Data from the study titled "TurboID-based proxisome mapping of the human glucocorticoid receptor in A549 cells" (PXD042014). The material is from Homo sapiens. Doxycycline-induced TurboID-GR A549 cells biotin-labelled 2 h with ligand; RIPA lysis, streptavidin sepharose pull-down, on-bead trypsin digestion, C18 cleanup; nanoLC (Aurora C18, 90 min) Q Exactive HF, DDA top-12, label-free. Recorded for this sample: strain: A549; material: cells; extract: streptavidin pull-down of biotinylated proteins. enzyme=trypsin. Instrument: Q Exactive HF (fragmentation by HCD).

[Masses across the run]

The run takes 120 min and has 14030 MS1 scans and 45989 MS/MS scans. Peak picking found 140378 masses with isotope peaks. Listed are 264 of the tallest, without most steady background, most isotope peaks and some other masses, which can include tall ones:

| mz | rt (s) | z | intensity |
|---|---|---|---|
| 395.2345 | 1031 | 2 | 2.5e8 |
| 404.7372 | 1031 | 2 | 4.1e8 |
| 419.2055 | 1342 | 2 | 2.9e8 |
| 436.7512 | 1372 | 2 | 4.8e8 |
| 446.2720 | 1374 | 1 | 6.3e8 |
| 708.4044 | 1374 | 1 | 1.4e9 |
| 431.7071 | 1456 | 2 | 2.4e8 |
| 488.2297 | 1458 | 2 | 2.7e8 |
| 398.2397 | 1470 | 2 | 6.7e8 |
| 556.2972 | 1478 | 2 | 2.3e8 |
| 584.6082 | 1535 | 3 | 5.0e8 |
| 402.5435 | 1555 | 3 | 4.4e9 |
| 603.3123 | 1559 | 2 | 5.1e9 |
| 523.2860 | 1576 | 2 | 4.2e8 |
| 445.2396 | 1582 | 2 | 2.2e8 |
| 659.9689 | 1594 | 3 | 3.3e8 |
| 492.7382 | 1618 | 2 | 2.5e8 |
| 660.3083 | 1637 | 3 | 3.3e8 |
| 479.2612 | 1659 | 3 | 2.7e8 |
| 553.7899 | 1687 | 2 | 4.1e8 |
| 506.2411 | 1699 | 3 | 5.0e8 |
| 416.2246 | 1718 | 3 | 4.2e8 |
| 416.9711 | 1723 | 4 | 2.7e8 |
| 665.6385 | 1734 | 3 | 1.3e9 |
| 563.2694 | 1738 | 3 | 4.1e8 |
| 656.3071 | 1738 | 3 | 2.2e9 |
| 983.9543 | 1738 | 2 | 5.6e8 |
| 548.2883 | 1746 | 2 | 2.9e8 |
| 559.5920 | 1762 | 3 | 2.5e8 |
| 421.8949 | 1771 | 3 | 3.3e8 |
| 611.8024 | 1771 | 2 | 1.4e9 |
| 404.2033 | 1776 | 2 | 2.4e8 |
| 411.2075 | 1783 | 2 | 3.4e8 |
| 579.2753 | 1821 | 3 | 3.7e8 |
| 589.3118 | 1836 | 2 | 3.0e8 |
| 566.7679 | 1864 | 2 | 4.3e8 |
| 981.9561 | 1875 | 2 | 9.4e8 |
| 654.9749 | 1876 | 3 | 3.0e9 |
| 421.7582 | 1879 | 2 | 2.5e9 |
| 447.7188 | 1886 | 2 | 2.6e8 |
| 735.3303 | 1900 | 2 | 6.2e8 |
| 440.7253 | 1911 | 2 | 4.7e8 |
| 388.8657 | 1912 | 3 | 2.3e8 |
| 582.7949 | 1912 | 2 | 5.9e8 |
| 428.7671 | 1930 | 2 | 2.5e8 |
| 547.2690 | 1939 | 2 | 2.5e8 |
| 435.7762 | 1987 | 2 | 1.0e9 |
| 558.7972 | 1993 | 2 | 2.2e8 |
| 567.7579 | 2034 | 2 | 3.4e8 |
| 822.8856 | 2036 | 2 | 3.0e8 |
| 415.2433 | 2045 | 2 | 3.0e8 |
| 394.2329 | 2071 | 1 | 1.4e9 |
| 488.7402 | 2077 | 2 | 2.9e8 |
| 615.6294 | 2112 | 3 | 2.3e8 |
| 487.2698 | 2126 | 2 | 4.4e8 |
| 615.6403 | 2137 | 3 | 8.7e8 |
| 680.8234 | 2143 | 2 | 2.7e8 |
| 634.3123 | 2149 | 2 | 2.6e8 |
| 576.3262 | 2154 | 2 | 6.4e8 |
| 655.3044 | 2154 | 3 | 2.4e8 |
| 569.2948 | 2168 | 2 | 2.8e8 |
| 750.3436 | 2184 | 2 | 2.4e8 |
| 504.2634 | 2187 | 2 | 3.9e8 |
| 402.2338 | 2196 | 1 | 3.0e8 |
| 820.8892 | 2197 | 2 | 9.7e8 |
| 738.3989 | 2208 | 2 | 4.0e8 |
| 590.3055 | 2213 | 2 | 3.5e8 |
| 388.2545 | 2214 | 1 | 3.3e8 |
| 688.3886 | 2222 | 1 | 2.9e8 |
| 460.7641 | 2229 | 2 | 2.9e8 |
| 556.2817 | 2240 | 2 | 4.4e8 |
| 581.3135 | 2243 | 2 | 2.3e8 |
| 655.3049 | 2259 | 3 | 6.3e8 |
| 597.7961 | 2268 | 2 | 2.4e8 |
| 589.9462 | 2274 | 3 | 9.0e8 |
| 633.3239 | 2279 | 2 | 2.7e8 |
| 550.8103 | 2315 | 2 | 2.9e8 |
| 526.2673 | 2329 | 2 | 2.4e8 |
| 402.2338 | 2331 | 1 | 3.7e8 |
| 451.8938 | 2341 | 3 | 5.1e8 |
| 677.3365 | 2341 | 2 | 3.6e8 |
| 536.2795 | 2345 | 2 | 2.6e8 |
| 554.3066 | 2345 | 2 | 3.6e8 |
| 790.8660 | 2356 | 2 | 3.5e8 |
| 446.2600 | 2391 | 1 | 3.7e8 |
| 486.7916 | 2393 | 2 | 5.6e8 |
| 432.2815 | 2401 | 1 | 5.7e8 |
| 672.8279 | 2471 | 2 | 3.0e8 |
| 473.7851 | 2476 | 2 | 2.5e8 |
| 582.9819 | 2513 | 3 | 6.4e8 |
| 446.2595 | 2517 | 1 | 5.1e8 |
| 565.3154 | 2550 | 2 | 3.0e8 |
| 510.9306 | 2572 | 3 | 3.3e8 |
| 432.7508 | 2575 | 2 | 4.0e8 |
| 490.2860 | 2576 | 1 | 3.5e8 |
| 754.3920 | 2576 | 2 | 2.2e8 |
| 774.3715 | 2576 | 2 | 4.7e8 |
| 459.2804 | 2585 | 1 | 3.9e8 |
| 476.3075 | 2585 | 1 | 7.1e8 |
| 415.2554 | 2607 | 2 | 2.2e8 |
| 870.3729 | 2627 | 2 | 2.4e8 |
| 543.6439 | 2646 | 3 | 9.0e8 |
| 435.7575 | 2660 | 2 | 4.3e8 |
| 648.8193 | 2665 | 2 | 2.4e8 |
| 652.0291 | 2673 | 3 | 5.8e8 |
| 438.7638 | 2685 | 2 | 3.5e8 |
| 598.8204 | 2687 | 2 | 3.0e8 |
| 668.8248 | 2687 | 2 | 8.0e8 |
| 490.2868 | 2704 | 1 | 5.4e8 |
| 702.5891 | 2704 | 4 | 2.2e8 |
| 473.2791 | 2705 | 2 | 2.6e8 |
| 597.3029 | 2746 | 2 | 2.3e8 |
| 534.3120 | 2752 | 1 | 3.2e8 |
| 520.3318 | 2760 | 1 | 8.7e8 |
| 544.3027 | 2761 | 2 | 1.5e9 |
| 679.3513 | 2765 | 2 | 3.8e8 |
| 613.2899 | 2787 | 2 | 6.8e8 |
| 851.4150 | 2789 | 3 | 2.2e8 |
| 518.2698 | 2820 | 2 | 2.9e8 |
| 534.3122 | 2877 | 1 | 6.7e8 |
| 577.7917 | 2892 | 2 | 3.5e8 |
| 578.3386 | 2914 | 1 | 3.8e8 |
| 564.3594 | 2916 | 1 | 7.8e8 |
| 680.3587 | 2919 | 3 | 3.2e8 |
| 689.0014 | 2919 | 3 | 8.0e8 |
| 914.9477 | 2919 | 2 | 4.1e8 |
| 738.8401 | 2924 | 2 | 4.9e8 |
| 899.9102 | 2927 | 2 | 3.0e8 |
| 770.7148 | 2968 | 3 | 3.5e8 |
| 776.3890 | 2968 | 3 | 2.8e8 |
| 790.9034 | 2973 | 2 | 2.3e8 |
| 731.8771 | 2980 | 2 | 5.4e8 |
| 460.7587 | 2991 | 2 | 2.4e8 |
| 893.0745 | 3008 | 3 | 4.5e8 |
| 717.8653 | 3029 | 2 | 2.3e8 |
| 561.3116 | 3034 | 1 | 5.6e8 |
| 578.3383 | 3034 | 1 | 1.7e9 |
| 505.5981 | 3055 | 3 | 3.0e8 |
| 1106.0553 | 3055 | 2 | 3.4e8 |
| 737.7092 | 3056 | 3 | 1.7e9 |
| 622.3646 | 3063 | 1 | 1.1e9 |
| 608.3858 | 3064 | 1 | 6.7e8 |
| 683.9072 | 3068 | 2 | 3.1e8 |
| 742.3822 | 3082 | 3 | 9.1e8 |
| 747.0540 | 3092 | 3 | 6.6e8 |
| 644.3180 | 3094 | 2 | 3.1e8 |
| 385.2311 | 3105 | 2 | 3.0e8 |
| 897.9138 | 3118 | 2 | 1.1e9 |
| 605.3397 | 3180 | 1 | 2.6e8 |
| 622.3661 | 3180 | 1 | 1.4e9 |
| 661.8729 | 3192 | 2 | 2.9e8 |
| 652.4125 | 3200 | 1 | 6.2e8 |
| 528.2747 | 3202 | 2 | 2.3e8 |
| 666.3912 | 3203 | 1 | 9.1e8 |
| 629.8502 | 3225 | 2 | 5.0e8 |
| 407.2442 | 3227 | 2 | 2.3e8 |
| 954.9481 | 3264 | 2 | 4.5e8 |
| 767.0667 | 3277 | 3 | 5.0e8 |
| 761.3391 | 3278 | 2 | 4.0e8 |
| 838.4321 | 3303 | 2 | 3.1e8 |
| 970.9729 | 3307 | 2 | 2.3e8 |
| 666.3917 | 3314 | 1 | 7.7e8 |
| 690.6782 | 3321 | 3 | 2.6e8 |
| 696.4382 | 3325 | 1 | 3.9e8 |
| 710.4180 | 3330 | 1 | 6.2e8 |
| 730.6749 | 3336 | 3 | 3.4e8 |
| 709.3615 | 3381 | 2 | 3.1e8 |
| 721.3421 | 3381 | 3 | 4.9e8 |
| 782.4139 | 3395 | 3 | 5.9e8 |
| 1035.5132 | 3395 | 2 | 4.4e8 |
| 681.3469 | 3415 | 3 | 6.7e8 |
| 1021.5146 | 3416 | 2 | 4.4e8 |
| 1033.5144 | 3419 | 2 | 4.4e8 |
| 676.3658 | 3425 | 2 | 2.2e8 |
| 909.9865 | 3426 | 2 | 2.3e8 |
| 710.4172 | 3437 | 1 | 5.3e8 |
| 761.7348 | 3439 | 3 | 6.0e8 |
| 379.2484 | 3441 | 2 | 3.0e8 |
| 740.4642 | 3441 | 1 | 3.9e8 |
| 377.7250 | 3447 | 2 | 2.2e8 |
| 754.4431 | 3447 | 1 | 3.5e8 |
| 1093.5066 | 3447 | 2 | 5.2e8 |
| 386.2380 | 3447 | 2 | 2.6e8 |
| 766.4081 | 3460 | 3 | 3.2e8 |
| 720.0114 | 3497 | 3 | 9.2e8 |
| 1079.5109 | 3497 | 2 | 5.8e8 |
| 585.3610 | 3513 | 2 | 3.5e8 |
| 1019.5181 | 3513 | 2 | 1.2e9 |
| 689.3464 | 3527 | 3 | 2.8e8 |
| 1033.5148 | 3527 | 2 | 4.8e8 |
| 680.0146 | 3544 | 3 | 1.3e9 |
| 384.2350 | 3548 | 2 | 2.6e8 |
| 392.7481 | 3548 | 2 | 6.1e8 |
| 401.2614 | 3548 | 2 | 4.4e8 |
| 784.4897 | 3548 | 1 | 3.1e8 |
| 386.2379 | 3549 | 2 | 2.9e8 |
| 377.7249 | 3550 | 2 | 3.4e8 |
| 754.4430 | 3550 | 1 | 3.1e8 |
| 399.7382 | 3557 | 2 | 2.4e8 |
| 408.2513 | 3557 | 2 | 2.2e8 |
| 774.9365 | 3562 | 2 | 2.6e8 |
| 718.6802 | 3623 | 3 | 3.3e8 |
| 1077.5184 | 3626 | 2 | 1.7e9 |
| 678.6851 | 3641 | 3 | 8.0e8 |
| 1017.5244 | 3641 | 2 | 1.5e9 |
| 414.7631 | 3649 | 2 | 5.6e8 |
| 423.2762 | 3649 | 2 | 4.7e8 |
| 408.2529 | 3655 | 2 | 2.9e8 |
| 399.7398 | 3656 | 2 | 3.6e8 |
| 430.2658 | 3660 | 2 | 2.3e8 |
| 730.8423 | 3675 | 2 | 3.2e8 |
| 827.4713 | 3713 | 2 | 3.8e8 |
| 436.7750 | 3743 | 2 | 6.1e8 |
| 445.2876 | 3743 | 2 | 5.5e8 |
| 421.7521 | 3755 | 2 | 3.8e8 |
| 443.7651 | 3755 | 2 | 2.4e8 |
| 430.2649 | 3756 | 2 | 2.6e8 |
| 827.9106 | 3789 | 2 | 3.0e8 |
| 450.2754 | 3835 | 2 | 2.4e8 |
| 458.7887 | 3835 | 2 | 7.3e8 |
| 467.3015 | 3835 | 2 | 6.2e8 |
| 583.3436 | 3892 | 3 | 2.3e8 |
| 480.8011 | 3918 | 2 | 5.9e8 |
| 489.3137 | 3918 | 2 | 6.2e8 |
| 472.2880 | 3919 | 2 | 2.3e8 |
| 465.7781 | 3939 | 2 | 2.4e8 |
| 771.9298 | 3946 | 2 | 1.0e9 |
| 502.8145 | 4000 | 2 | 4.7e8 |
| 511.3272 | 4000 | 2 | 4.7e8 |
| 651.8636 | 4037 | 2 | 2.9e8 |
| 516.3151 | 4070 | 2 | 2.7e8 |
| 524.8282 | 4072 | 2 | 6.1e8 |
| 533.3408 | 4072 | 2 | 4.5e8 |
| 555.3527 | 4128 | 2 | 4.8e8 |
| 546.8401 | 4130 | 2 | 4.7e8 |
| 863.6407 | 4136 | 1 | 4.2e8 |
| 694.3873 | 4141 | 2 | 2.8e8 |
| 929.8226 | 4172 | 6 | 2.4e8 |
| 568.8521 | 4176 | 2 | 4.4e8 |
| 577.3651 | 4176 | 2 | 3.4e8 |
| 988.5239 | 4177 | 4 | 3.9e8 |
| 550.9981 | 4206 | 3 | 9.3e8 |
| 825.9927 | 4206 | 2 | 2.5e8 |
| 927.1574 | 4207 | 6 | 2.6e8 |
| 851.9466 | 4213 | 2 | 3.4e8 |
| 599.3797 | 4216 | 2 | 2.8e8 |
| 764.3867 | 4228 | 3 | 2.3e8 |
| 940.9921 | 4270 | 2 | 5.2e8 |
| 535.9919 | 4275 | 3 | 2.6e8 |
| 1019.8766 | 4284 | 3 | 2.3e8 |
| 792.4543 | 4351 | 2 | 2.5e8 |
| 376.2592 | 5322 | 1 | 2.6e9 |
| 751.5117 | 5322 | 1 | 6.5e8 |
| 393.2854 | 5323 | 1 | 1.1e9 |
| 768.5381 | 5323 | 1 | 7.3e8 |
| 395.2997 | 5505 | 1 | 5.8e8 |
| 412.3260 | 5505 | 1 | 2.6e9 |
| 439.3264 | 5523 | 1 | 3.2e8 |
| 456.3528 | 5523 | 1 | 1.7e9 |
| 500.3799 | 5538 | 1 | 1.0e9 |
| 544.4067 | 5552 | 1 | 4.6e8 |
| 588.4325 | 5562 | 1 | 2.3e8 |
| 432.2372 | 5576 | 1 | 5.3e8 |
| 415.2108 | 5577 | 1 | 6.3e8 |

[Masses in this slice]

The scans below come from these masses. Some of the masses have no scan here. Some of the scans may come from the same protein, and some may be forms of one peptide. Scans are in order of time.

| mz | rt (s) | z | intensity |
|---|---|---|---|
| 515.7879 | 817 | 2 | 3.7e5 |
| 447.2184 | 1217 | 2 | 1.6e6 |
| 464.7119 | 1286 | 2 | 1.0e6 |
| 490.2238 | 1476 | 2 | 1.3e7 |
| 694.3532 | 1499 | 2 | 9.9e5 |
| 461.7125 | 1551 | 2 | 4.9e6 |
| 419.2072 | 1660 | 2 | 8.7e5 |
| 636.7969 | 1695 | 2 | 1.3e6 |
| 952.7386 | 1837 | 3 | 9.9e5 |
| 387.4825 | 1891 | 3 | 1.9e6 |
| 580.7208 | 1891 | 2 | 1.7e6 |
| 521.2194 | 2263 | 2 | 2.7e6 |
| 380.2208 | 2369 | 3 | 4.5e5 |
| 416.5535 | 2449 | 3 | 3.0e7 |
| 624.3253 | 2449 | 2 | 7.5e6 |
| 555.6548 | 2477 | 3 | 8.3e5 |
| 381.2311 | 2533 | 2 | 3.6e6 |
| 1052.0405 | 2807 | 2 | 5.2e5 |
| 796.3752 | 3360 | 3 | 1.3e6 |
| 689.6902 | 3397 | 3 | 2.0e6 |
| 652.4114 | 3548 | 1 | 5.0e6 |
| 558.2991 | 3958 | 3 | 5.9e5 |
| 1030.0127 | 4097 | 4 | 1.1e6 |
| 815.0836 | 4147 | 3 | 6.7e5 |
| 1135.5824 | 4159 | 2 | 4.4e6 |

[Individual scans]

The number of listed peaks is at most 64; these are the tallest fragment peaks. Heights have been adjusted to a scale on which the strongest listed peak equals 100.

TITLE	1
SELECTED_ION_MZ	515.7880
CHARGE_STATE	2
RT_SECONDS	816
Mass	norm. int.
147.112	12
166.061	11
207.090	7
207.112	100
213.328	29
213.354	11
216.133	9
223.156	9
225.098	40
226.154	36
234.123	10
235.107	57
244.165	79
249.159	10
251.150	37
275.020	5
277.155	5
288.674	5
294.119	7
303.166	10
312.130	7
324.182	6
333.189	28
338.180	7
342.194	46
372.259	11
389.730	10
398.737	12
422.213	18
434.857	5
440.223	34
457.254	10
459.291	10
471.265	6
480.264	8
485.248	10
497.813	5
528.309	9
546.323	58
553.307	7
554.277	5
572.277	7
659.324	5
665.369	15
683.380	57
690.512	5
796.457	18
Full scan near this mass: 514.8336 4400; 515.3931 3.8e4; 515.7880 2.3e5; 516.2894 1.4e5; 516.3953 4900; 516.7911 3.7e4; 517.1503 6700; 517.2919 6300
Fragment assignments: 147.112 y1, 244.165 y2, 372.259 y3, 459.291 y4, 546.323 y5, 683.380 y6, 342.194 y6^2+, 796.457 y7, 398.737 y7^2+, 480.264 y8^2+, 235.107 b2, 485.248 b4, 572.277 b5, 226.154 y2-H2O, 528.309 y5-H2O, 665.369 y6-H2O, 333.189 y6-H2O^2+, 389.730 y7-H2O^2+, 471.265 y8-H2O^2+, 234.123 b4-H2O^2+, 207.112 a2, 457.254 a4, 216.133 int SK, 223.156 int IH-CO, 225.098 int HS, 249.159 int YI-CO, 251.150 int IH, 277.155 int YI, 294.119 int HSS-H2O, 303.166 int SSK, 312.130 int HSS, 338.180 int IHS, 440.223 int HSSK
Sequence: AYIHSSKPK
Certainty: 0.99
Protein: Protein odr-4 homolog (ODR4, Q5SWX8)

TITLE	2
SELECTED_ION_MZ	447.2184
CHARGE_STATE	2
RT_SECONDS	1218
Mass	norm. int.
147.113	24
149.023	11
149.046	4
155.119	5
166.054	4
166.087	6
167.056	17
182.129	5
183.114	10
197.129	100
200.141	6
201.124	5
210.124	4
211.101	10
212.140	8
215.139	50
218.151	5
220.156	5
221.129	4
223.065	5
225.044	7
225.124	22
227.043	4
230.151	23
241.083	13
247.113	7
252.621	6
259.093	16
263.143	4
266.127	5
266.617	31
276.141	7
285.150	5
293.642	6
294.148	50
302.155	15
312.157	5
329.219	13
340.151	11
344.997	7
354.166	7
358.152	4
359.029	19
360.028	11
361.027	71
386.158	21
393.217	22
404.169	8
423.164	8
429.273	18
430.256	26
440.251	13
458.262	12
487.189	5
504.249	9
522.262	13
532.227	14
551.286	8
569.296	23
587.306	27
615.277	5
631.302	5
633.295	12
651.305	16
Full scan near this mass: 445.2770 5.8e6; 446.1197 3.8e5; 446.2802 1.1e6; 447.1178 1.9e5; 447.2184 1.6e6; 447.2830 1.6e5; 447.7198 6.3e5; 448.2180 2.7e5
Fragment assignments: 147.113 y1, 294.148 y2, 393.217 y3, 522.262 y4, 651.305 y5, 230.151 y2-CH4SO, 276.141 y2-H2O, 329.219 y3-CH4SO, 458.262 y4-CH4SO, 504.249 y4-H2O, 587.306 y5-CH4SO, 633.295 y5-H2O, 225.124 b2-H2O, 354.166 b3-H2O, 215.139 a2
Sequence: ELEEVM[Oxidation]K
Certainty: 0.99
Protein: Isoform 2 of Splicing regulatory glutamine/lysine-rich protein 1 (SREK1, Q8WXA9-2) (or a close relative)

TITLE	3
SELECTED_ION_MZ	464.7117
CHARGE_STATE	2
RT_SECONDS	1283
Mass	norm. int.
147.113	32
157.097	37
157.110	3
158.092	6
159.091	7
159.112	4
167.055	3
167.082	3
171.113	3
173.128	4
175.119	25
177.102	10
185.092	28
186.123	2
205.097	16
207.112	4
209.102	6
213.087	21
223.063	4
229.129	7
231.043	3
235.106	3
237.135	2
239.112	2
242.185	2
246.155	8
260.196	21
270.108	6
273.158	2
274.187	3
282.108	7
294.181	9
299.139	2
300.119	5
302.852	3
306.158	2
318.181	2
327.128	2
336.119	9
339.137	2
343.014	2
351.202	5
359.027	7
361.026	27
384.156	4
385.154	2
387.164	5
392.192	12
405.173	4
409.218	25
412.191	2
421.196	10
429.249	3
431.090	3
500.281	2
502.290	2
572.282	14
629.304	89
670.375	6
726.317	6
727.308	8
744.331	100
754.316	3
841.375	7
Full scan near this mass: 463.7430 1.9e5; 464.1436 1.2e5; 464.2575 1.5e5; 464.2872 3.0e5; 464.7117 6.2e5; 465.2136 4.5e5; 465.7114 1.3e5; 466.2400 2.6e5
Fragment assignments: 175.119 y1, 246.155 y2, 409.218 y3, 572.282 y4, 629.304 y5, 744.331 y6, 841.375 y7, 421.196 y7^2+, 185.092 b2, 300.119 b3, 157.110 y1-H2O, 158.092 y1-NH3, 229.129 y2-NH3, 392.192 y3-NH3, 726.317 y6-H2O, 727.308 y6-NH3, 412.191 y7-H2O^2+, 167.082 b2-H2O, 282.108 b3-H2O, 157.097 a2, 207.112 int YA-CO, 213.087 int PD, 235.106 int YA, 270.108 int PDG, 336.119 int DGY, 384.156 int GYY
Sequence: SPDGYYAR
Certainty: 0.99
Protein: Procollagen-lysine,2-oxoglutarate 5-dioxygenase 2 (PLOD2, O00469)

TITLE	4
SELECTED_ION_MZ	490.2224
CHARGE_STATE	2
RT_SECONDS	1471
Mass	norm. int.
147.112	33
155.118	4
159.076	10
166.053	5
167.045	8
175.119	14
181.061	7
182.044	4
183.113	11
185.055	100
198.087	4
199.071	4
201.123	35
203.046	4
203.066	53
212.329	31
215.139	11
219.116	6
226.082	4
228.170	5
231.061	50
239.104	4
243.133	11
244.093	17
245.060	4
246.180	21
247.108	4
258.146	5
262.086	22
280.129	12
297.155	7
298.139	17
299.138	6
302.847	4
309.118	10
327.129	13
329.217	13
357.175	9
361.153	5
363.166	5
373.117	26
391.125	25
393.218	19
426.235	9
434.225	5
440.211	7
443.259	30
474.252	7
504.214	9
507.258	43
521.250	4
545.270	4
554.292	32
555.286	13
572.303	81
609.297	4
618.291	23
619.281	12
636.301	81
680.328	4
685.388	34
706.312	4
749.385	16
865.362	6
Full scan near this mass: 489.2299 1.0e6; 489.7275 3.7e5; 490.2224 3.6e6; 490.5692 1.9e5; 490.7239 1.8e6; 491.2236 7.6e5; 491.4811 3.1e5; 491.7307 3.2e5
Fragment assignments: 147.112 y1, 246.180 y2, 393.218 y3, 507.258 y4, 636.301 y5, 749.385 y6, 231.061 b2, 228.170 y2-H2O, 329.217 y3-CH4SO, 443.259 y4-CH4SO, 572.303 y5-CH4SO, 618.291 y5-H2O, 685.388 y6-CH4SO, 203.066 a2, 357.175 int IEN, 361.153 int NM[Oxidation]V, 373.117 int ENM[Oxidation]-H2O, 391.125 int ENM[Oxidation], 504.214 int IENM[Oxidation]
Sequence: DDIENM[Oxidation]VK
Certainty: 0.99
Protein: Stress-70 protein, mitochondrial (HSPA9, P38646)

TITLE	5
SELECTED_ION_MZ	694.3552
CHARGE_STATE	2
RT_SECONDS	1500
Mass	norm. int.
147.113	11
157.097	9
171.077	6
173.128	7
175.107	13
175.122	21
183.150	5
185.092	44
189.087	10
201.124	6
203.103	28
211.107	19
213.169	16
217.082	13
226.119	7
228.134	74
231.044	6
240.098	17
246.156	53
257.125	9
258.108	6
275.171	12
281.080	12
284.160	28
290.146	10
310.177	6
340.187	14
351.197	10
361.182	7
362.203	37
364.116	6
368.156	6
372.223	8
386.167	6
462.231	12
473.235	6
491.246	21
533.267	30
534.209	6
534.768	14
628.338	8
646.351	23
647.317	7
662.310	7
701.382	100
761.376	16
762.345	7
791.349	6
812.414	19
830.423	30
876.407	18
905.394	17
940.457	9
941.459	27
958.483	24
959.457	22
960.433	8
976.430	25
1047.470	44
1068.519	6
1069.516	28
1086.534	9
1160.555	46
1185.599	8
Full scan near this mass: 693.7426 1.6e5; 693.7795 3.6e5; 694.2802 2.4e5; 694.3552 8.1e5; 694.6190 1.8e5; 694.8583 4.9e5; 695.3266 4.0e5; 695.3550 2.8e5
Fragment assignments: 147.113 y1, 275.171 y3, 362.203 y4, 491.246 y5, 701.382 y7, 351.197 y7^2+, 830.423 y8, 958.483 y9, 1086.534 y10, 203.103 b2, 201.124 y2-NH3, 473.235 y5-H2O, 812.414 y8-H2O, 941.459 y9-NH3, 1069.516 y10-NH3, 534.768 y10-H2O^2+, 185.092 b2-H2O, 284.160 b3-H2O, 175.107 a2, 228.134 int VQ, 240.098 int QE-H2O, 257.125 int QQ, 258.108 int QE, 340.187 int EPL, 368.156 int QQE-H2O, 386.167 int QQE
Sequence: TTVQQEPLESGAK
Certainty: 0.99
Protein: YLP motif-containing protein 1 (YLPM1, P49750)
Likely also present: SEM[Oxidation]M[Oxidation]DDLATDAR (2+, m/z 693.78): 217.082 b2, 246.156 y2, 361.182 y3, 364.116 b3, 462.231 y4, 533.267 y5, 646.351 y6, 761.376 y7, 876.407 y8

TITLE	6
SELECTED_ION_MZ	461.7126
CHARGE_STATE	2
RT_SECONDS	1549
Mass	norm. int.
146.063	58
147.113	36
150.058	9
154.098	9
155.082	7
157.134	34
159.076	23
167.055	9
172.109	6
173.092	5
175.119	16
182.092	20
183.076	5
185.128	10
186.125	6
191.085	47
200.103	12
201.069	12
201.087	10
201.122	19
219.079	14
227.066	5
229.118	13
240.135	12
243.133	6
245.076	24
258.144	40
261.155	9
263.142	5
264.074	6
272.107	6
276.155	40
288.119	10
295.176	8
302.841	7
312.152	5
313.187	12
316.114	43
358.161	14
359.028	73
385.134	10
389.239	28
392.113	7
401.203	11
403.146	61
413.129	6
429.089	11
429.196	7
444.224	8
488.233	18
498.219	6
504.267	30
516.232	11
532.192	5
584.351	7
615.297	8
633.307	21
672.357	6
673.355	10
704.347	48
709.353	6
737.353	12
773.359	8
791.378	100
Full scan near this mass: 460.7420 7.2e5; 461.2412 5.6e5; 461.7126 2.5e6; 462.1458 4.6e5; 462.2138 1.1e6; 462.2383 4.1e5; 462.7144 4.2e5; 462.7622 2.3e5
Fragment assignments: 147.113 y1, 276.155 y2, 389.239 y3, 504.267 y4, 633.307 y5, 704.347 y6, 791.378 y7, 219.079 b2, 258.144 y2-H2O, 615.297 y5-H2O, 201.069 b2-H2O, 272.107 b3-H2O, 191.085 a2, 288.119 int SAE, 316.114 int AED, 358.161 int EDI, 403.146 int SAED, 429.196 int AEDI
Sequence: MSAEDIEK
Certainty: 0.99
Protein: Malignant T-cell-amplified sequence 1 (MCTS1, Q9ULC4) (or a close relative)

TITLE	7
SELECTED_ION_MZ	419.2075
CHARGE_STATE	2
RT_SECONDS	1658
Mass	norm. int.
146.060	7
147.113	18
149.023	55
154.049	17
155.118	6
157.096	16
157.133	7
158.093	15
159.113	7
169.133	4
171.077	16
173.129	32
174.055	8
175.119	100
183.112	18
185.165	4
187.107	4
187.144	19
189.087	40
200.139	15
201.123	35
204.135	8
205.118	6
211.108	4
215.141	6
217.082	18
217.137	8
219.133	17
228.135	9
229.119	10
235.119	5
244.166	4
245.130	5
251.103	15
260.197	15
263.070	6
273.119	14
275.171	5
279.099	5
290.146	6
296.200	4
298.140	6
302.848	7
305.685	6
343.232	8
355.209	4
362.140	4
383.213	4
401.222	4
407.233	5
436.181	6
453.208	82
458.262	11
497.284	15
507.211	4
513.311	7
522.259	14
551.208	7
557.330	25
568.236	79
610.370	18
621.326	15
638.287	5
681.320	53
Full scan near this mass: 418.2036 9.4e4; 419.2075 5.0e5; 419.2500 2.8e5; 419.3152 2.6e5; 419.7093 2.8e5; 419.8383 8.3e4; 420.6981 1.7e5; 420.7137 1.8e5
Fragment assignments: 175.119 y1, 290.146 y2, 453.208 y3, 568.236 y4, 681.320 y5, 157.096 b2, 158.093 y1-NH3, 273.119 y2-NH3, 436.181 y3-NH3, 551.208 y4-NH3, 507.211 int IDYD
Sequence: GVIDYDR
Certainty: 0.90
Protein: YLP motif-containing protein 1 (YLPM1, P49750)

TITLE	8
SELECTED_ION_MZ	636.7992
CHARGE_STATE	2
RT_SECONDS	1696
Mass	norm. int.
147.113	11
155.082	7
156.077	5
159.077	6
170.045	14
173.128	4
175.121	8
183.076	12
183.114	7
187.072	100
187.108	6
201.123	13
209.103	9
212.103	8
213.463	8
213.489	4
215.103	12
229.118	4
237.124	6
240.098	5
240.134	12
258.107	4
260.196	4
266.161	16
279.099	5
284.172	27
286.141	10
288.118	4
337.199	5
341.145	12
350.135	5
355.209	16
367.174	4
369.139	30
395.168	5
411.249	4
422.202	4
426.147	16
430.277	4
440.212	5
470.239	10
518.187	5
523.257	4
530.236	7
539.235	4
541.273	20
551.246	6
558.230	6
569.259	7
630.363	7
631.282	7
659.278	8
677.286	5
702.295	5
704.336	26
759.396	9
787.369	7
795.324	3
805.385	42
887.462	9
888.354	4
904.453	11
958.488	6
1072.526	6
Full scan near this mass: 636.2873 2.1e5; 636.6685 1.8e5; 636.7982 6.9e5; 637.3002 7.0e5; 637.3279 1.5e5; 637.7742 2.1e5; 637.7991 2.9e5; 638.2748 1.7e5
Fragment assignments: 147.113 y1, 284.172 y2, 355.209 y3, 470.239 y4, 541.273 y5, 704.336 y6, 805.385 y7, 904.453 y8, 183.076 b2, 240.098 b3, 369.139 b4, 569.259 b6, 266.161 y2-H2O, 337.199 y3-H2O, 787.369 y7-H2O, 551.246 b6-H2O, 155.082 a2, 212.103 a3, 341.145 a4, 258.107 int AGE, 286.141 int GEV, 350.135 int YAD, 395.168 int ADAH
Sequence: [Gln->pyro-Glu]-QAGEVTYADAHK
Certainty: 0.99
Protein: Serine/arginine-rich splicing factor 6 (SRSF6, Q13247) (or a close relative)

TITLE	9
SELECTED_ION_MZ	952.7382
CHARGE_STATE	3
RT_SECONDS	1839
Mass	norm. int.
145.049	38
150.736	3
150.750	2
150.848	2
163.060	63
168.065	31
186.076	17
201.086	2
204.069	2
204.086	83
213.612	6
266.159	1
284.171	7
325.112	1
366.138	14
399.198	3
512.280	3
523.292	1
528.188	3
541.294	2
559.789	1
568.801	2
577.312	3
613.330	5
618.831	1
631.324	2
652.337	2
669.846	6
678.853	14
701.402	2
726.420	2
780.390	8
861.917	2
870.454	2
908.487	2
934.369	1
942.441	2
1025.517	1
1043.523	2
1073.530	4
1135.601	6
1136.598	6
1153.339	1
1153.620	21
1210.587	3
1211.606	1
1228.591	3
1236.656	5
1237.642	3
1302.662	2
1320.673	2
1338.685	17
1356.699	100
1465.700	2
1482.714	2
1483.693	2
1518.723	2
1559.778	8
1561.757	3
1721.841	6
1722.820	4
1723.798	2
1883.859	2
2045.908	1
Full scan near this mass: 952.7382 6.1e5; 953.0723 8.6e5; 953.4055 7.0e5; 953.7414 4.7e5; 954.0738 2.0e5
Fragment assignments: 284.171 y2, 399.198 y3, 512.280 y4, 613.330 y5, 726.420 y6, 201.086 b2, 541.294 b5, 870.454 b8, 266.159 y2-H2O, 523.292 b5-H2O, 168.065 HexNAc-2H2O oxonium, 186.076 HexNAc-H2O oxonium, 204.086 HexNAc oxonium, 366.138 HexHexNAc oxonium, 528.188 Hex2HexNAc oxonium, 577.312 Y0^2+, 678.853 Y1^2+, 780.390 Y2^2+, 942.441 Y4^2+, 1153.620 Y0, 1356.699 Y1, 1559.778 Y2, 1721.841 Y3
Sequence: EAIN[Glycan:HexNAc2Hex8]ITLDHK
Certainty: 0.90
Protein: Procollagen-lysine,2-oxoglutarate 5-dioxygenase 2 (PLOD2, O00469)

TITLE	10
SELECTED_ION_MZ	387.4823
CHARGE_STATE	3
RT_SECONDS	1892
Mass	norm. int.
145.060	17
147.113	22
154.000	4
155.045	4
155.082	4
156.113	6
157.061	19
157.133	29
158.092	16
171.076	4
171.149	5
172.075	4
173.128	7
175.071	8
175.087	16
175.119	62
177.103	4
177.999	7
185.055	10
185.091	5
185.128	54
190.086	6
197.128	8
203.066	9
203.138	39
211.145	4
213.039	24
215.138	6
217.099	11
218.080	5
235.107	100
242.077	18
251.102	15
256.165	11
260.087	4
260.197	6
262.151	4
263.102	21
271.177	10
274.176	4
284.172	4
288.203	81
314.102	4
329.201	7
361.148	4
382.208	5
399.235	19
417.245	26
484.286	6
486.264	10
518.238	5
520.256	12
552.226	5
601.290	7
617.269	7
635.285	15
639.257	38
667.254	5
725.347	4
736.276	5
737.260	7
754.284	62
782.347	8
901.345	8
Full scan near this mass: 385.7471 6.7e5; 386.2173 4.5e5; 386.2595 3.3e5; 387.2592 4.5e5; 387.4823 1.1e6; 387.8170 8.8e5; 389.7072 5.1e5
Fragment assignments: 175.119 y1, 288.203 y2, 417.245 y3, 639.257 y4, 754.284 y5, 901.345 y6, 145.060 b2, 260.087 b3, 158.092 y1-NH3, 271.177 y2-NH3, 399.235 y3-H2O, 736.276 y5-H2O, 737.260 y5-NH3, 242.077 b3-H2O
Sequence: GSDFDC[Cysteinyl]ELR
Certainty: 0.90
Protein: Heterogeneous nuclear ribonucleoprotein K (HNRNPK, P61978)

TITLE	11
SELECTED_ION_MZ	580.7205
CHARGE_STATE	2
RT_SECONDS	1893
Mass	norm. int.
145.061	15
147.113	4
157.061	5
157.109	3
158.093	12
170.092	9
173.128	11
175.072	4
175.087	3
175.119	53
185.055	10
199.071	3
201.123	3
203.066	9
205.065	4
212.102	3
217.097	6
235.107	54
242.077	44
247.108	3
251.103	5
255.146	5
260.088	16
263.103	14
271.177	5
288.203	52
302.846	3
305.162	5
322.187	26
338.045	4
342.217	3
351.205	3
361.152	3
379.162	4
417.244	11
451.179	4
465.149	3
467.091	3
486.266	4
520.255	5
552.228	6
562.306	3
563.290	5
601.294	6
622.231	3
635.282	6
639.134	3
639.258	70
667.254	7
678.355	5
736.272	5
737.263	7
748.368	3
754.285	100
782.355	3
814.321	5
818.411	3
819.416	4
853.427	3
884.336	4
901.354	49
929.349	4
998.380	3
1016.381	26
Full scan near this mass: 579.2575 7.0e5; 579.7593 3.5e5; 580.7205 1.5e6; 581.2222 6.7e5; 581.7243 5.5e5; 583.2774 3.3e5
The same neutral mass as scan 10, in a different charge state and at about the same time. Recurring here: scan 10's b2, b3, y1, y2, y3, y4, y5 and y6.
Fragment assignments: 175.119 y1, 288.203 y2, 417.244 y3, 639.258 y4, 754.285 y5, 901.354 y6, 451.179 y6^2+, 1016.381 y7, 145.061 b2, 260.088 b3, 157.109 y1-H2O, 158.093 y1-NH3, 271.177 y2-NH3, 622.231 y4-NH3, 736.272 y5-H2O, 737.263 y5-NH3, 242.077 b3-H2O, 175.072 int SD-CO, 185.055 int SD-H2O, 203.066 int SD, 235.107 int DF-CO, 263.103 int DF, 338.045 int DC[Cysteinyl], 465.149 int C[Cysteinyl]EL, 467.091 int DC[Cysteinyl]E
Sequence: GSDFDC[Cysteinyl]ELR
Certainty: 0.90
Protein: Heterogeneous nuclear ribonucleoprotein K (HNRNPK, P61978)

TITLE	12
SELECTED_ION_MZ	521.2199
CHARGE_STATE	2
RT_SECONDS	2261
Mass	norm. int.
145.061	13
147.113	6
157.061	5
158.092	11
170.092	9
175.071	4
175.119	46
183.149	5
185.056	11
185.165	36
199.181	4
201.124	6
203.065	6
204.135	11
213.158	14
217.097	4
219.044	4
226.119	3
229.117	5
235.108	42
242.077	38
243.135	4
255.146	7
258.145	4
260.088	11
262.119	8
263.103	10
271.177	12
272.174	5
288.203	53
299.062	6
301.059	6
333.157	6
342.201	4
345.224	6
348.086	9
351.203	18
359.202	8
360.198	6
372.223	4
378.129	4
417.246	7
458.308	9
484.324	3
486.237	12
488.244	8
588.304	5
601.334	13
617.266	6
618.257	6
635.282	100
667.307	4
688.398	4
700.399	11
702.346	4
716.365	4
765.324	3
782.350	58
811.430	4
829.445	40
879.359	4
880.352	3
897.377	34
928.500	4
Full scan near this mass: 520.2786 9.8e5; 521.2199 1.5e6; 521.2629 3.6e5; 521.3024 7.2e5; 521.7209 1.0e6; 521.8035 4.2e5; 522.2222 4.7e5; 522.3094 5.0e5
Relative to scan 10, this peptide measures about 119.00 Da lighter. The peaks in common include scan 10's b2, b3, y1, y2 and y3. Moved by the same mass: that scan's y5 to 635.282, y6 to 782.350.
Fragment assignments: 175.119 y1, 288.203 y2, 417.246 y3, 635.282 y5, 782.350 y6, 897.377 y7, 145.061 b2, 260.088 b3, 158.092 y1-NH3, 271.177 y2-NH3, 617.266 y5-H2O, 618.257 y5-NH3, 765.324 y6-NH3, 879.359 y7-H2O, 880.352 y7-NH3, 242.077 b3-H2O, 175.071 int SD-CO, 185.056 int SD-H2O, 203.065 int SD, 219.044 int DC, 235.108 int DF-CO, 243.135 int EL, 263.103 int DF, 348.086 int DCE, 378.129 int DFD
Sequence: GSDFDCELR
Certainty: 0.99
Protein: Heterogeneous nuclear ribonucleoprotein K (HNRNPK, P61978)

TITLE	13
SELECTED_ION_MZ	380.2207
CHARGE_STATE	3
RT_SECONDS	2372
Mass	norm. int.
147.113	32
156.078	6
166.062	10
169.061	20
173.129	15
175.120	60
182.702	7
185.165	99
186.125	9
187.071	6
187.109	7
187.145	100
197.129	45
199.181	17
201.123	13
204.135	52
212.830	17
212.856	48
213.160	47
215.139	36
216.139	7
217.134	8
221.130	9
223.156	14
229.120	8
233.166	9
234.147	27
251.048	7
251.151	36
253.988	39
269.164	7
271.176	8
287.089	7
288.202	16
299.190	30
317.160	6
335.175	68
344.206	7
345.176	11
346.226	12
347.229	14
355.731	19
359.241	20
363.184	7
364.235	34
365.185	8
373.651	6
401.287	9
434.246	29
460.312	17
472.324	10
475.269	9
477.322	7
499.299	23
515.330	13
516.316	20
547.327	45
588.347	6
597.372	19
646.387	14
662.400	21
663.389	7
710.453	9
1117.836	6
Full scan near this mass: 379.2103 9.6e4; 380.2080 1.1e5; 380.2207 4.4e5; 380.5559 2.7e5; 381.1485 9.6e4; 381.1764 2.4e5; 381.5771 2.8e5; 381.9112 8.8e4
Fragment assignments: 147.113 y1, 234.147 y2, 347.229 y3, 460.312 y4, 597.372 y5, 299.190 y5^2+, 710.453 y6, 355.731 y6^2+, 187.071 b2, 169.061 b2-H2O
Sequence: EGEIIHLISK
Certainty: 0.90
Protein: CD2-associated protein (CD2AP, Q9Y5K6)

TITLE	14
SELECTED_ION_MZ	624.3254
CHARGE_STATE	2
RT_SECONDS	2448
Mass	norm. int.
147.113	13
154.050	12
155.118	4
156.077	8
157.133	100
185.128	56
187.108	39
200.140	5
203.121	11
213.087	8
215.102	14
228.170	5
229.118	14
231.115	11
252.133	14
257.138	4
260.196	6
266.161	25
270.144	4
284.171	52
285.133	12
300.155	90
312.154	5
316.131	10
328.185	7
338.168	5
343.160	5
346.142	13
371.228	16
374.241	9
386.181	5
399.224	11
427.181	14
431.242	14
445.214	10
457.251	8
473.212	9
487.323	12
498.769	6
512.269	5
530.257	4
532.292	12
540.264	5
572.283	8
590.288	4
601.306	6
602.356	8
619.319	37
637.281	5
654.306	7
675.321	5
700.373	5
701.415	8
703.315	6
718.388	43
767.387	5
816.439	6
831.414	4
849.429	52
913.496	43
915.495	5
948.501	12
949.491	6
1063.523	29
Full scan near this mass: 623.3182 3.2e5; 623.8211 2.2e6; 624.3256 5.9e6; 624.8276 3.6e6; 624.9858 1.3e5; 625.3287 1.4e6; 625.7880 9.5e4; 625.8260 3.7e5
Fragment assignments: 147.113 y1, 284.171 y2, 431.242 y3, 532.292 y4, 619.319 y5, 718.388 y6, 849.429 y7, 948.501 y8, 1063.523 y9, 185.128 b2, 300.155 b3, 399.224 b4, 266.161 y2-H2O, 601.306 y5-H2O, 700.373 y6-H2O, 831.414 y7-H2O, 157.133 a2, 371.228 a4, 203.121 int VM-CO, 215.102 int DV, 229.118 int LD, 231.115 int VM, 257.138 int FH-CO, 285.133 int FH, 328.185 int LDV, 346.142 int DVM, 386.181 int TFH, 445.214 int DVMV, 473.212 int STFH
Sequence: ALDVMVSTFHK
Certainty: 0.99
Protein: Protein S100-A4 (S100A4, P26447)
Likely also present: VSM[Oxidation]PDVDLNLK (2+, m/z 623.82): 187.108 b2, 260.196 y2, 374.241 y3, 487.323 y4, 701.415 y6, 913.496 y8

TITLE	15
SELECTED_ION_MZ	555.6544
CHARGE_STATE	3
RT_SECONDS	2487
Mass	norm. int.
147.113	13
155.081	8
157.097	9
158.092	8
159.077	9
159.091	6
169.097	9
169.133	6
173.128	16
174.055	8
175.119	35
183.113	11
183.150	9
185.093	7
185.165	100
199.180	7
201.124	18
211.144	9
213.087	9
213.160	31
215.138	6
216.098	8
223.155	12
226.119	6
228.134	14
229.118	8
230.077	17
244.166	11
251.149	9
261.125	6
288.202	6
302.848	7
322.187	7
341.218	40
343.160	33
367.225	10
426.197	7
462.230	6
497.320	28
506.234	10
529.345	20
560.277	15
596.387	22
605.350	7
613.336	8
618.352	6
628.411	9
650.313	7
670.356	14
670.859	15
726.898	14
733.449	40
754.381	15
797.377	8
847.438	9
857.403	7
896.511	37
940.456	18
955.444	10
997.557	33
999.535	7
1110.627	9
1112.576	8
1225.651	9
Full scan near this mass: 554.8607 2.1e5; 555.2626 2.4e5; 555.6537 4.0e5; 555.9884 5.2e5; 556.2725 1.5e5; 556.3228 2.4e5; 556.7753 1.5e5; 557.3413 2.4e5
Fragment assignments: 147.113 y1, 244.166 y2, 341.218 y3, 497.320 y4, 596.387 y5, 733.449 y6, 367.225 y6^2+, 896.511 y7, 997.557 y8, 1110.627 y9, 1225.651 y10, 613.336 y10^2+, 670.356 y11^2+, 726.898 y12^2+, 213.160 b2, 185.165 a2, 201.124 int DL-CO, 215.138 int LT, 228.134 int IN, 229.118 int DL, 230.077 int ND, 343.160 int IND, 670.859 y11^2+ isotope
Sequence: LVINDLTYHVRPPK
Certainty: 0.99
Protein: Calcium uniporter protein, mitochondrial (MCU, Q8NE86)

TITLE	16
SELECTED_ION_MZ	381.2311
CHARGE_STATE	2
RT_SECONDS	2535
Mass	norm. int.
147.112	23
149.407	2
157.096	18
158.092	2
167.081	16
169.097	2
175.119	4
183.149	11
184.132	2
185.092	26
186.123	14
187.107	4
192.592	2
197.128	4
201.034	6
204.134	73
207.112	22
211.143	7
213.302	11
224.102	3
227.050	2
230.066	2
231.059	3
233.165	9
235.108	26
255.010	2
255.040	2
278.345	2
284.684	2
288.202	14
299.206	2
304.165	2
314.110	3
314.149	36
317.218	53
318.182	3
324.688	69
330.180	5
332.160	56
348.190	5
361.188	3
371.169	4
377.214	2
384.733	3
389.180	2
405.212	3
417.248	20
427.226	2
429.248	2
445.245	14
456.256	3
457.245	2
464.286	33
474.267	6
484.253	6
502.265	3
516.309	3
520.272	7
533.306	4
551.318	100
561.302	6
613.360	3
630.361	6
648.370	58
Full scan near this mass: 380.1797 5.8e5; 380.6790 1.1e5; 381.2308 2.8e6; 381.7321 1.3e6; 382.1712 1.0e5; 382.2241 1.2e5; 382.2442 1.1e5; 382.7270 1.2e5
Fragment assignments: 147.112 y1, 204.134 y2, 317.218 y3, 464.286 y4, 551.318 y5, 648.370 y6, 324.688 y6^2+, 211.143 b2, 445.245 b4, 186.123 y2-H2O, 187.107 y2-NH3, 299.206 y3-H2O, 533.306 y5-H2O, 630.361 y6-H2O, 183.149 a2, 417.248 a4, 157.096 int PS-CO, 167.081 int PS-H2O, 185.092 int PS, 207.112 int SF-CO, 235.108 int SF, 314.149 int PSF-H2O, 318.182 int FLG, 330.180 int SFL-H2O, 332.160 int PSF, 348.190 int SFL, 405.212 int SFLG, 502.265 int PSFLG
Sequence: LPSFLGK
Certainty: 0.99
Protein: Protein S100-A4 (S100A4, P26447)

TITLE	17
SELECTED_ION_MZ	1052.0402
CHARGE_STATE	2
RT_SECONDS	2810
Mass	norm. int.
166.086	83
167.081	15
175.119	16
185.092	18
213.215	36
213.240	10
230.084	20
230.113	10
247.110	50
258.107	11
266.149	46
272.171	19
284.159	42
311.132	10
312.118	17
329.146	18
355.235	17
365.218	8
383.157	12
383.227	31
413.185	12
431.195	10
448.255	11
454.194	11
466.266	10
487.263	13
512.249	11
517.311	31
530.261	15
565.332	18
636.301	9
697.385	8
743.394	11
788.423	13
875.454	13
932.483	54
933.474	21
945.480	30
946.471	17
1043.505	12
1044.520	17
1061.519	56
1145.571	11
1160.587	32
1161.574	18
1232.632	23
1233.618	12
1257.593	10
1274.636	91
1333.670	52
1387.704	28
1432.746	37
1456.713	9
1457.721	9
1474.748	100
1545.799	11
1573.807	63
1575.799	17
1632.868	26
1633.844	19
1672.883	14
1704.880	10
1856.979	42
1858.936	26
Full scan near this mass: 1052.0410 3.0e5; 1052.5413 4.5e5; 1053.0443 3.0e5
Fragment assignments: 175.119 y1, 517.311 y5, 945.480 y9, 1145.571 y11, 1232.632 y12, 1333.670 y13, 1432.746 y14, 1545.799 y15, 1632.868 y16, 258.107 b2, 329.146 b3, 311.132 b3-H2O, 312.118 b3-NH3, 383.157 b4-NH3, 454.194 b5-NH3, 230.113 a2
Sequence: QEAAASLVTSTVGQQN[Deamidated]GSVVR
Certainty: 0.80
Lower-ranked matches: QEAAASLVTSTVGQ[Deamidated]QNGSVVR - 0.10; QEAAASLVTSTVGQQ[Deamidated]NGSVVR - 0.05
Protein: Host cell factor 1 (HCFC1, P51610)

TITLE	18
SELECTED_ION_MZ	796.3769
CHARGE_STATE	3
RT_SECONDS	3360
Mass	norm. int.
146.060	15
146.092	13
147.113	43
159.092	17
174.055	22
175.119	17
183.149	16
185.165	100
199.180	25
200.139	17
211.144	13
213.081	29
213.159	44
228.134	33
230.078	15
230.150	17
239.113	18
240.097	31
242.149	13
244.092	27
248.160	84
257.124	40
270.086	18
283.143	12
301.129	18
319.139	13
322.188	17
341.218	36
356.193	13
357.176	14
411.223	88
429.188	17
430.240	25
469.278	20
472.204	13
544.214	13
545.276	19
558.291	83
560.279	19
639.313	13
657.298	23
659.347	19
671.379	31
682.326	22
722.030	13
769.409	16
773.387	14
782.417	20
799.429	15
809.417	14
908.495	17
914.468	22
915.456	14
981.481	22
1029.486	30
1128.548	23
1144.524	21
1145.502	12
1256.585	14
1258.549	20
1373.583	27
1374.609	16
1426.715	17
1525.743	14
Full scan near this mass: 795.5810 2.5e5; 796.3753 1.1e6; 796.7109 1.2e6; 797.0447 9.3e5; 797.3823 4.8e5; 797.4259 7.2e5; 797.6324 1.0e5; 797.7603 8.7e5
Fragment assignments: 147.113 y1, 248.160 y2, 411.223 y3, 558.291 y4, 671.379 y5, 799.429 y6, 914.468 y7, 1029.486 y8, 1144.524 y9, 1258.549 y10, 1373.583 y11, 213.159 b2, 341.218 b3, 469.278 b4, 659.347 b5, 773.387 b6, 230.150 y2-H2O, 782.417 y6-NH3, 185.165 a2, 200.139 int VQ-CO, 228.134 int VQ, 230.078 int DN, 242.149 int LQ, 244.092 int QD, 257.124 int QQ, 319.139 int QW[Trp->Kynurenin], 356.193 int VQQ, 357.176 int LQD, 472.204 int DDQL, 159.092 immonium W
Sequence: IVQQW[Trp->Kynurenin]NLQDNDDDQLFYTK
Certainty: 0.90
Protein: Procollagen-lysine,2-oxoglutarate 5-dioxygenase 2 (PLOD2, O00469)

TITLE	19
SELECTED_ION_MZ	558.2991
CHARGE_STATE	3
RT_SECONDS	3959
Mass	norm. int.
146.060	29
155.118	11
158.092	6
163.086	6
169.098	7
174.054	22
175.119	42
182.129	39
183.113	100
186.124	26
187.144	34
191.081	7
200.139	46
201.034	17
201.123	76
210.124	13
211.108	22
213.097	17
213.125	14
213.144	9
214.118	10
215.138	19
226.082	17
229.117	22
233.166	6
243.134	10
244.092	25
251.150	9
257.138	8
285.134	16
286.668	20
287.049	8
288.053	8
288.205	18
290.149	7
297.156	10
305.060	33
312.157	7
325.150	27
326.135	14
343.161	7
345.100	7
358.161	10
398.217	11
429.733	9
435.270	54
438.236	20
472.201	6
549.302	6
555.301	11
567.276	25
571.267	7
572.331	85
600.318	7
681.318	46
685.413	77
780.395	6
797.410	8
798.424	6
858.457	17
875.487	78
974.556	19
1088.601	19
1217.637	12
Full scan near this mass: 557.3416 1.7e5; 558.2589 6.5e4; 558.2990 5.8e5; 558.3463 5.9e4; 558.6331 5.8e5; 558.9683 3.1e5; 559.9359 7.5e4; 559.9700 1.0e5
Fragment assignments: 175.119 y1, 288.205 y2, 435.270 y3, 572.331 y4, 286.668 y4^2+, 685.413 y5, 875.487 y6, 974.556 y7, 1088.601 y8, 1217.637 y9, 343.161 b3, 158.092 y1-NH3, 555.301 y4-NH3, 858.457 y6-NH3, 429.733 y6-NH3^2+, 600.318 y9-H2O^2+, 210.124 b2-H2O, 211.108 b2-NH3, 325.150 b3-H2O, 326.135 b3-NH3, 438.236 b4-H2O, 567.276 b5-H2O, 681.318 b6-H2O, 200.139 a2, 186.124 int NV-CO, 201.123 int DL-CO, 214.118 int NV, 215.138 int LE-CO, 226.082 int EN-H2O, 229.117 int DL, 243.134 int LE, 244.092 int EN, 251.150 int LH, 257.138 int HF-CO, 285.134 int HF, 290.149 int VW[Trp->Kynurenin], 358.161 int DLE, 398.217 int LHF, 472.201 int DLEN
Sequence: QVDLENVW[Trp->Kynurenin]LHFIR
Certainty: 0.90
Protein: Procollagen-lysine,2-oxoglutarate 5-dioxygenase 2 (PLOD2, O00469)

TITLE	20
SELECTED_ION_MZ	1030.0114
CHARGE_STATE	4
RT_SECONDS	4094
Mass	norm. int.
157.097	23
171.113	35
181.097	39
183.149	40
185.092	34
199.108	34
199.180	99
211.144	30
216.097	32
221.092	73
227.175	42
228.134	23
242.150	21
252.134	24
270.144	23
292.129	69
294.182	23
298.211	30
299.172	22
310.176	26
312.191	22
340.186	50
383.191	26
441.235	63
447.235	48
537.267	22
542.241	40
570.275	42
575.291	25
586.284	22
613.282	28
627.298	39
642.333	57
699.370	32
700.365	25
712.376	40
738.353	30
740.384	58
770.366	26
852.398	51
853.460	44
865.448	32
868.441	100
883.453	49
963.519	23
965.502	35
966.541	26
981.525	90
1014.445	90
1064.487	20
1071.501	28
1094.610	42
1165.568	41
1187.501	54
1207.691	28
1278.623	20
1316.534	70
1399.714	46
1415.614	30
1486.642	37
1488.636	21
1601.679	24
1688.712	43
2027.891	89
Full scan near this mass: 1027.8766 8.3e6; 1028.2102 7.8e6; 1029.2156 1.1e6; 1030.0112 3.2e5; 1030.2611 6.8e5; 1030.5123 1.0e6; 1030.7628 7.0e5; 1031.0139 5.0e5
Fragment assignments: 310.176 y2, 447.235 y3, 575.291 y4, 738.353 y5, 852.398 y6, 965.502 y7, 1187.501 y8, 1316.534 y9, 1415.614 y10, 1486.642 y11, 1601.679 y12, 1688.712 y13, 2027.891 y16, 1014.445 y16^2+, 227.175 b2, 853.460 b8, 966.541 b9, 1094.610 b10, 1207.691 b11, 199.180 a2, 252.134 int PTA-H2O, 270.144 int PTA, 294.182 int IPT-H2O, 299.172 int GLQ, 312.191 int IPT, 340.186 int PLE, 383.191 int PSPT, 441.235 int PTLE, 542.241 int PLESD, 570.275 int PTLEE, 586.284 int PTATSQ, 613.282 int PLESDA, 627.298 int PTLEEG
Sequence: IIPTLEEGLQLPSPTATSQLPLESDAVEC[Cysteinyl]LNYQHYK
Certainty: 0.85
Protein: Heterogeneous nuclear ribonucleoprotein K (HNRNPK, P61978)

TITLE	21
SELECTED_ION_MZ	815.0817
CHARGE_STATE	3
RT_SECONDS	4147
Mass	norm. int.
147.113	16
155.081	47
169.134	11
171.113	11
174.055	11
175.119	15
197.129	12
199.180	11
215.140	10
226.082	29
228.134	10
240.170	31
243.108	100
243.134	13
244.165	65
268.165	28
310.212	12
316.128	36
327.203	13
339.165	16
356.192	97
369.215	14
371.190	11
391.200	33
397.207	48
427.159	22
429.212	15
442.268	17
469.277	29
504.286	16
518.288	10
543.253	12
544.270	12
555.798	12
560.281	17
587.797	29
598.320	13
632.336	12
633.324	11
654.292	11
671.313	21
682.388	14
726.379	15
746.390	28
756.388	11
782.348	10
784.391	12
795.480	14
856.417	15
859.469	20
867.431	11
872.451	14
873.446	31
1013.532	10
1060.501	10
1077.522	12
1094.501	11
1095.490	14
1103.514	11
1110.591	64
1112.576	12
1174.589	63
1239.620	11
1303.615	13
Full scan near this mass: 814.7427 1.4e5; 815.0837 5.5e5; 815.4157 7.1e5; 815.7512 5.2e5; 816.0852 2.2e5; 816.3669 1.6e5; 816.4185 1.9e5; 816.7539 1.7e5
Fragment assignments: 147.113 y1, 244.165 y2, 391.200 y3, 504.286 y4, 632.336 y5, 746.390 y6, 859.469 y7, 1174.589 y9, 587.797 y9^2+, 243.108 b2, 356.192 b3, 469.277 b4, 598.320 b5, 726.379 b6, 873.446 b7, 327.203 y3-CH4SO, 682.388 y6-CH4SO, 1060.501 y8-NH3, 1110.591 y9-CH4SO, 555.798 y9-CH4SO^2+, 226.082 b2-NH3, 339.165 b3-NH3, 856.417 b7-NH3, 155.081 int PG, 171.113 int GI, 215.140 int IE-CO, 228.134 int LN, 243.134 int IE, 268.165 int PGI, 316.128 int PW[Dioxidation], 371.190 int IEQ, 397.207 int PGIE, 429.212 int PW[Dioxidation]L, 543.253 int PW[Dioxidation]LN, 671.313 int PW[Dioxidation]LNQ
Sequence: NQLIEQFPGIEPW[Dioxidation]LNQIM[Oxidation]PK
Certainty: 0.90
Protein: Malignant T-cell-amplified sequence 1 (MCTS1, Q9ULC4)

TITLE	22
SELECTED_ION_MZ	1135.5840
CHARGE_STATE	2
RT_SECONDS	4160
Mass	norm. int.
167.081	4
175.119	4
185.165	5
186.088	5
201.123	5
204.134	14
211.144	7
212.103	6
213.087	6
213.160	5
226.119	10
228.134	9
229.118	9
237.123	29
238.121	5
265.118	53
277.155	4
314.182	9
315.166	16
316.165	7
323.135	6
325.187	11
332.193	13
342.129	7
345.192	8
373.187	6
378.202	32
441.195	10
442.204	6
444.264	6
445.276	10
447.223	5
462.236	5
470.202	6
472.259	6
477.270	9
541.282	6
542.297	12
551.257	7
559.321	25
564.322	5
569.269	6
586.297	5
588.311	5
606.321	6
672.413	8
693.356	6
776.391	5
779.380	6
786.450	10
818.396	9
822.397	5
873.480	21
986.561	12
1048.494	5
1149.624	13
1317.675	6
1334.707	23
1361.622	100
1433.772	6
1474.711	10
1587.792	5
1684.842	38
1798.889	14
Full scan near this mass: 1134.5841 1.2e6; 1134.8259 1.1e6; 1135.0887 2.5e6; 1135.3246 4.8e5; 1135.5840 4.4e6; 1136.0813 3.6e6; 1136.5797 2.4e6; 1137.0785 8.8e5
Fragment assignments: 204.134 y2, 332.193 y3, 445.276 y4, 559.321 y5, 786.450 y7, 873.480 y8, 986.561 y9, 1149.624 y10, 1334.707 y12, 1433.772 y13, 265.118 b2, 378.202 b3, 477.270 b4, 606.321 b5, 314.182 y3-H2O, 315.166 y3-NH3, 542.297 y5-NH3, 1317.675 y12-NH3, 818.396 b7-H2O, 237.123 a2, 185.165 int IV-CO, 186.088 int GQ, 201.123 int TV, 213.160 int IV, 228.134 int NI, 229.118 int VE, 277.155 int YI, 462.236 int GQYL
Sequence: TYIVEETVGQYLSNINLQGK picked at isotope +1
Certainty: 0.90
Protein: Protein odr-4 homolog (ODR4, Q5SWX8)

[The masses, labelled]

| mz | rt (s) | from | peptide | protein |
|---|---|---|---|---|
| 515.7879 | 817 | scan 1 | AYIHSSKPK | ODR4 |
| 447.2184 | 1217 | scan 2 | ELEEVM[Oxidation]K | SREK1 (or a close relative) |
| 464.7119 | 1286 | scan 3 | SPDGYYAR | PLOD2 |
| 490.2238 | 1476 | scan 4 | DDIENM[Oxidation]VK | HSPA9 |
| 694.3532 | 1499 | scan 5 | TTVQQEPLESGAK | YLPM1 |
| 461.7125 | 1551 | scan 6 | MSAEDIEK | MCTS1 (or a close relative) |
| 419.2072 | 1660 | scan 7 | GVIDYDR | YLPM1 |
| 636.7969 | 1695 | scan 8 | [Gln->pyro-Glu]-QAGEVTYADAHK | SRSF6 (or a close relative) |
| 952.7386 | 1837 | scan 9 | EAIN[Glycan:HexNAc2Hex8]ITLDHK | PLOD2 |
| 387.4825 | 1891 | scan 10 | GSDFDC[Cysteinyl]ELR | HNRNPK |
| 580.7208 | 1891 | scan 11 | GSDFDC[Cysteinyl]ELR | HNRNPK |
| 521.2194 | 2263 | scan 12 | GSDFDCELR | HNRNPK |
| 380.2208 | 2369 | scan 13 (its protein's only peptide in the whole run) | EGEIIHLISK | CD2AP (rests on one peptide) |
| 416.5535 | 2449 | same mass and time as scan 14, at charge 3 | ALDVMVSTFHK | S100A4 |
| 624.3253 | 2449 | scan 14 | ALDVMVSTFHK | S100A4 |
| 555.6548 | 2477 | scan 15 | LVINDLTYHVRPPK | MCU |
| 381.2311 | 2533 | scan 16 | LPSFLGK | S100A4 |
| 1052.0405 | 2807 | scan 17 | QEAAASLVTSTVGQQN[Deamidated]GSVVR (site uncertain) | HCFC1 |
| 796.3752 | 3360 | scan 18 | IVQQW[Trp->Kynurenin]NLQDNDDDQLFYTK | PLOD2 |
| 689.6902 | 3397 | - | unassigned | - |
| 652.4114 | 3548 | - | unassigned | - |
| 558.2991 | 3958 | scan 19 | QVDLENVW[Trp->Kynurenin]LHFIR | PLOD2 |
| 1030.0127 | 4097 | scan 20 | IIPTLEEGLQLPSPTATSQLPLESDAVEC[Cysteinyl]LNYQHYK | HNRNPK |
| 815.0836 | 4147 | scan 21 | NQLIEQFPGIEPW[Dioxidation]LNQIM[Oxidation]PK | MCTS1 |
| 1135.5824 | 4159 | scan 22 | TYIVEETVGQYLSNINLQGK picked at isotope +1 | ODR4 |

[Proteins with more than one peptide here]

- Scans 1 and 22: 2 peptides of Protein odr-4 homolog (ODR4, Q5SWX8). These scans cover residues 4-23 and 289-297 of its 454 residues.
- Scans 3, 9, 18 and 19: 4 peptides of Procollagen-lysine,2-oxoglutarate 5-dioxygenase 2 (PLOD2, O00469). These scans cover residues 179-197, 206-215, 433-440 and 615-627 of its 737 residues.
- Scans 5 and 7: 2 peptides of YLP motif-containing protein 1 (YLPM1, P49750). These scans cover residues 258-270 and 1724-1730 of its 2146 residues.
- Scans 6 and 21: 2 peptides of Malignant T-cell-amplified sequence 1 (MCTS1, Q9ULC4). These scans cover residues 27-46 and 150-157 of its 181 residues. 1 of the peptides could also come from a close relative.
- Scans 10, 11, 12 and 20: 2 peptides of Heterogeneous nuclear ribonucleoprotein K (HNRNPK, P61978). These scans cover residues 104-148 of its 463 residues.
- Scans 14 and 16: 2 peptides of Protein S100-A4 (S100A4, P26447). These scans cover residues 8-18 and 42-48 of its 101 residues.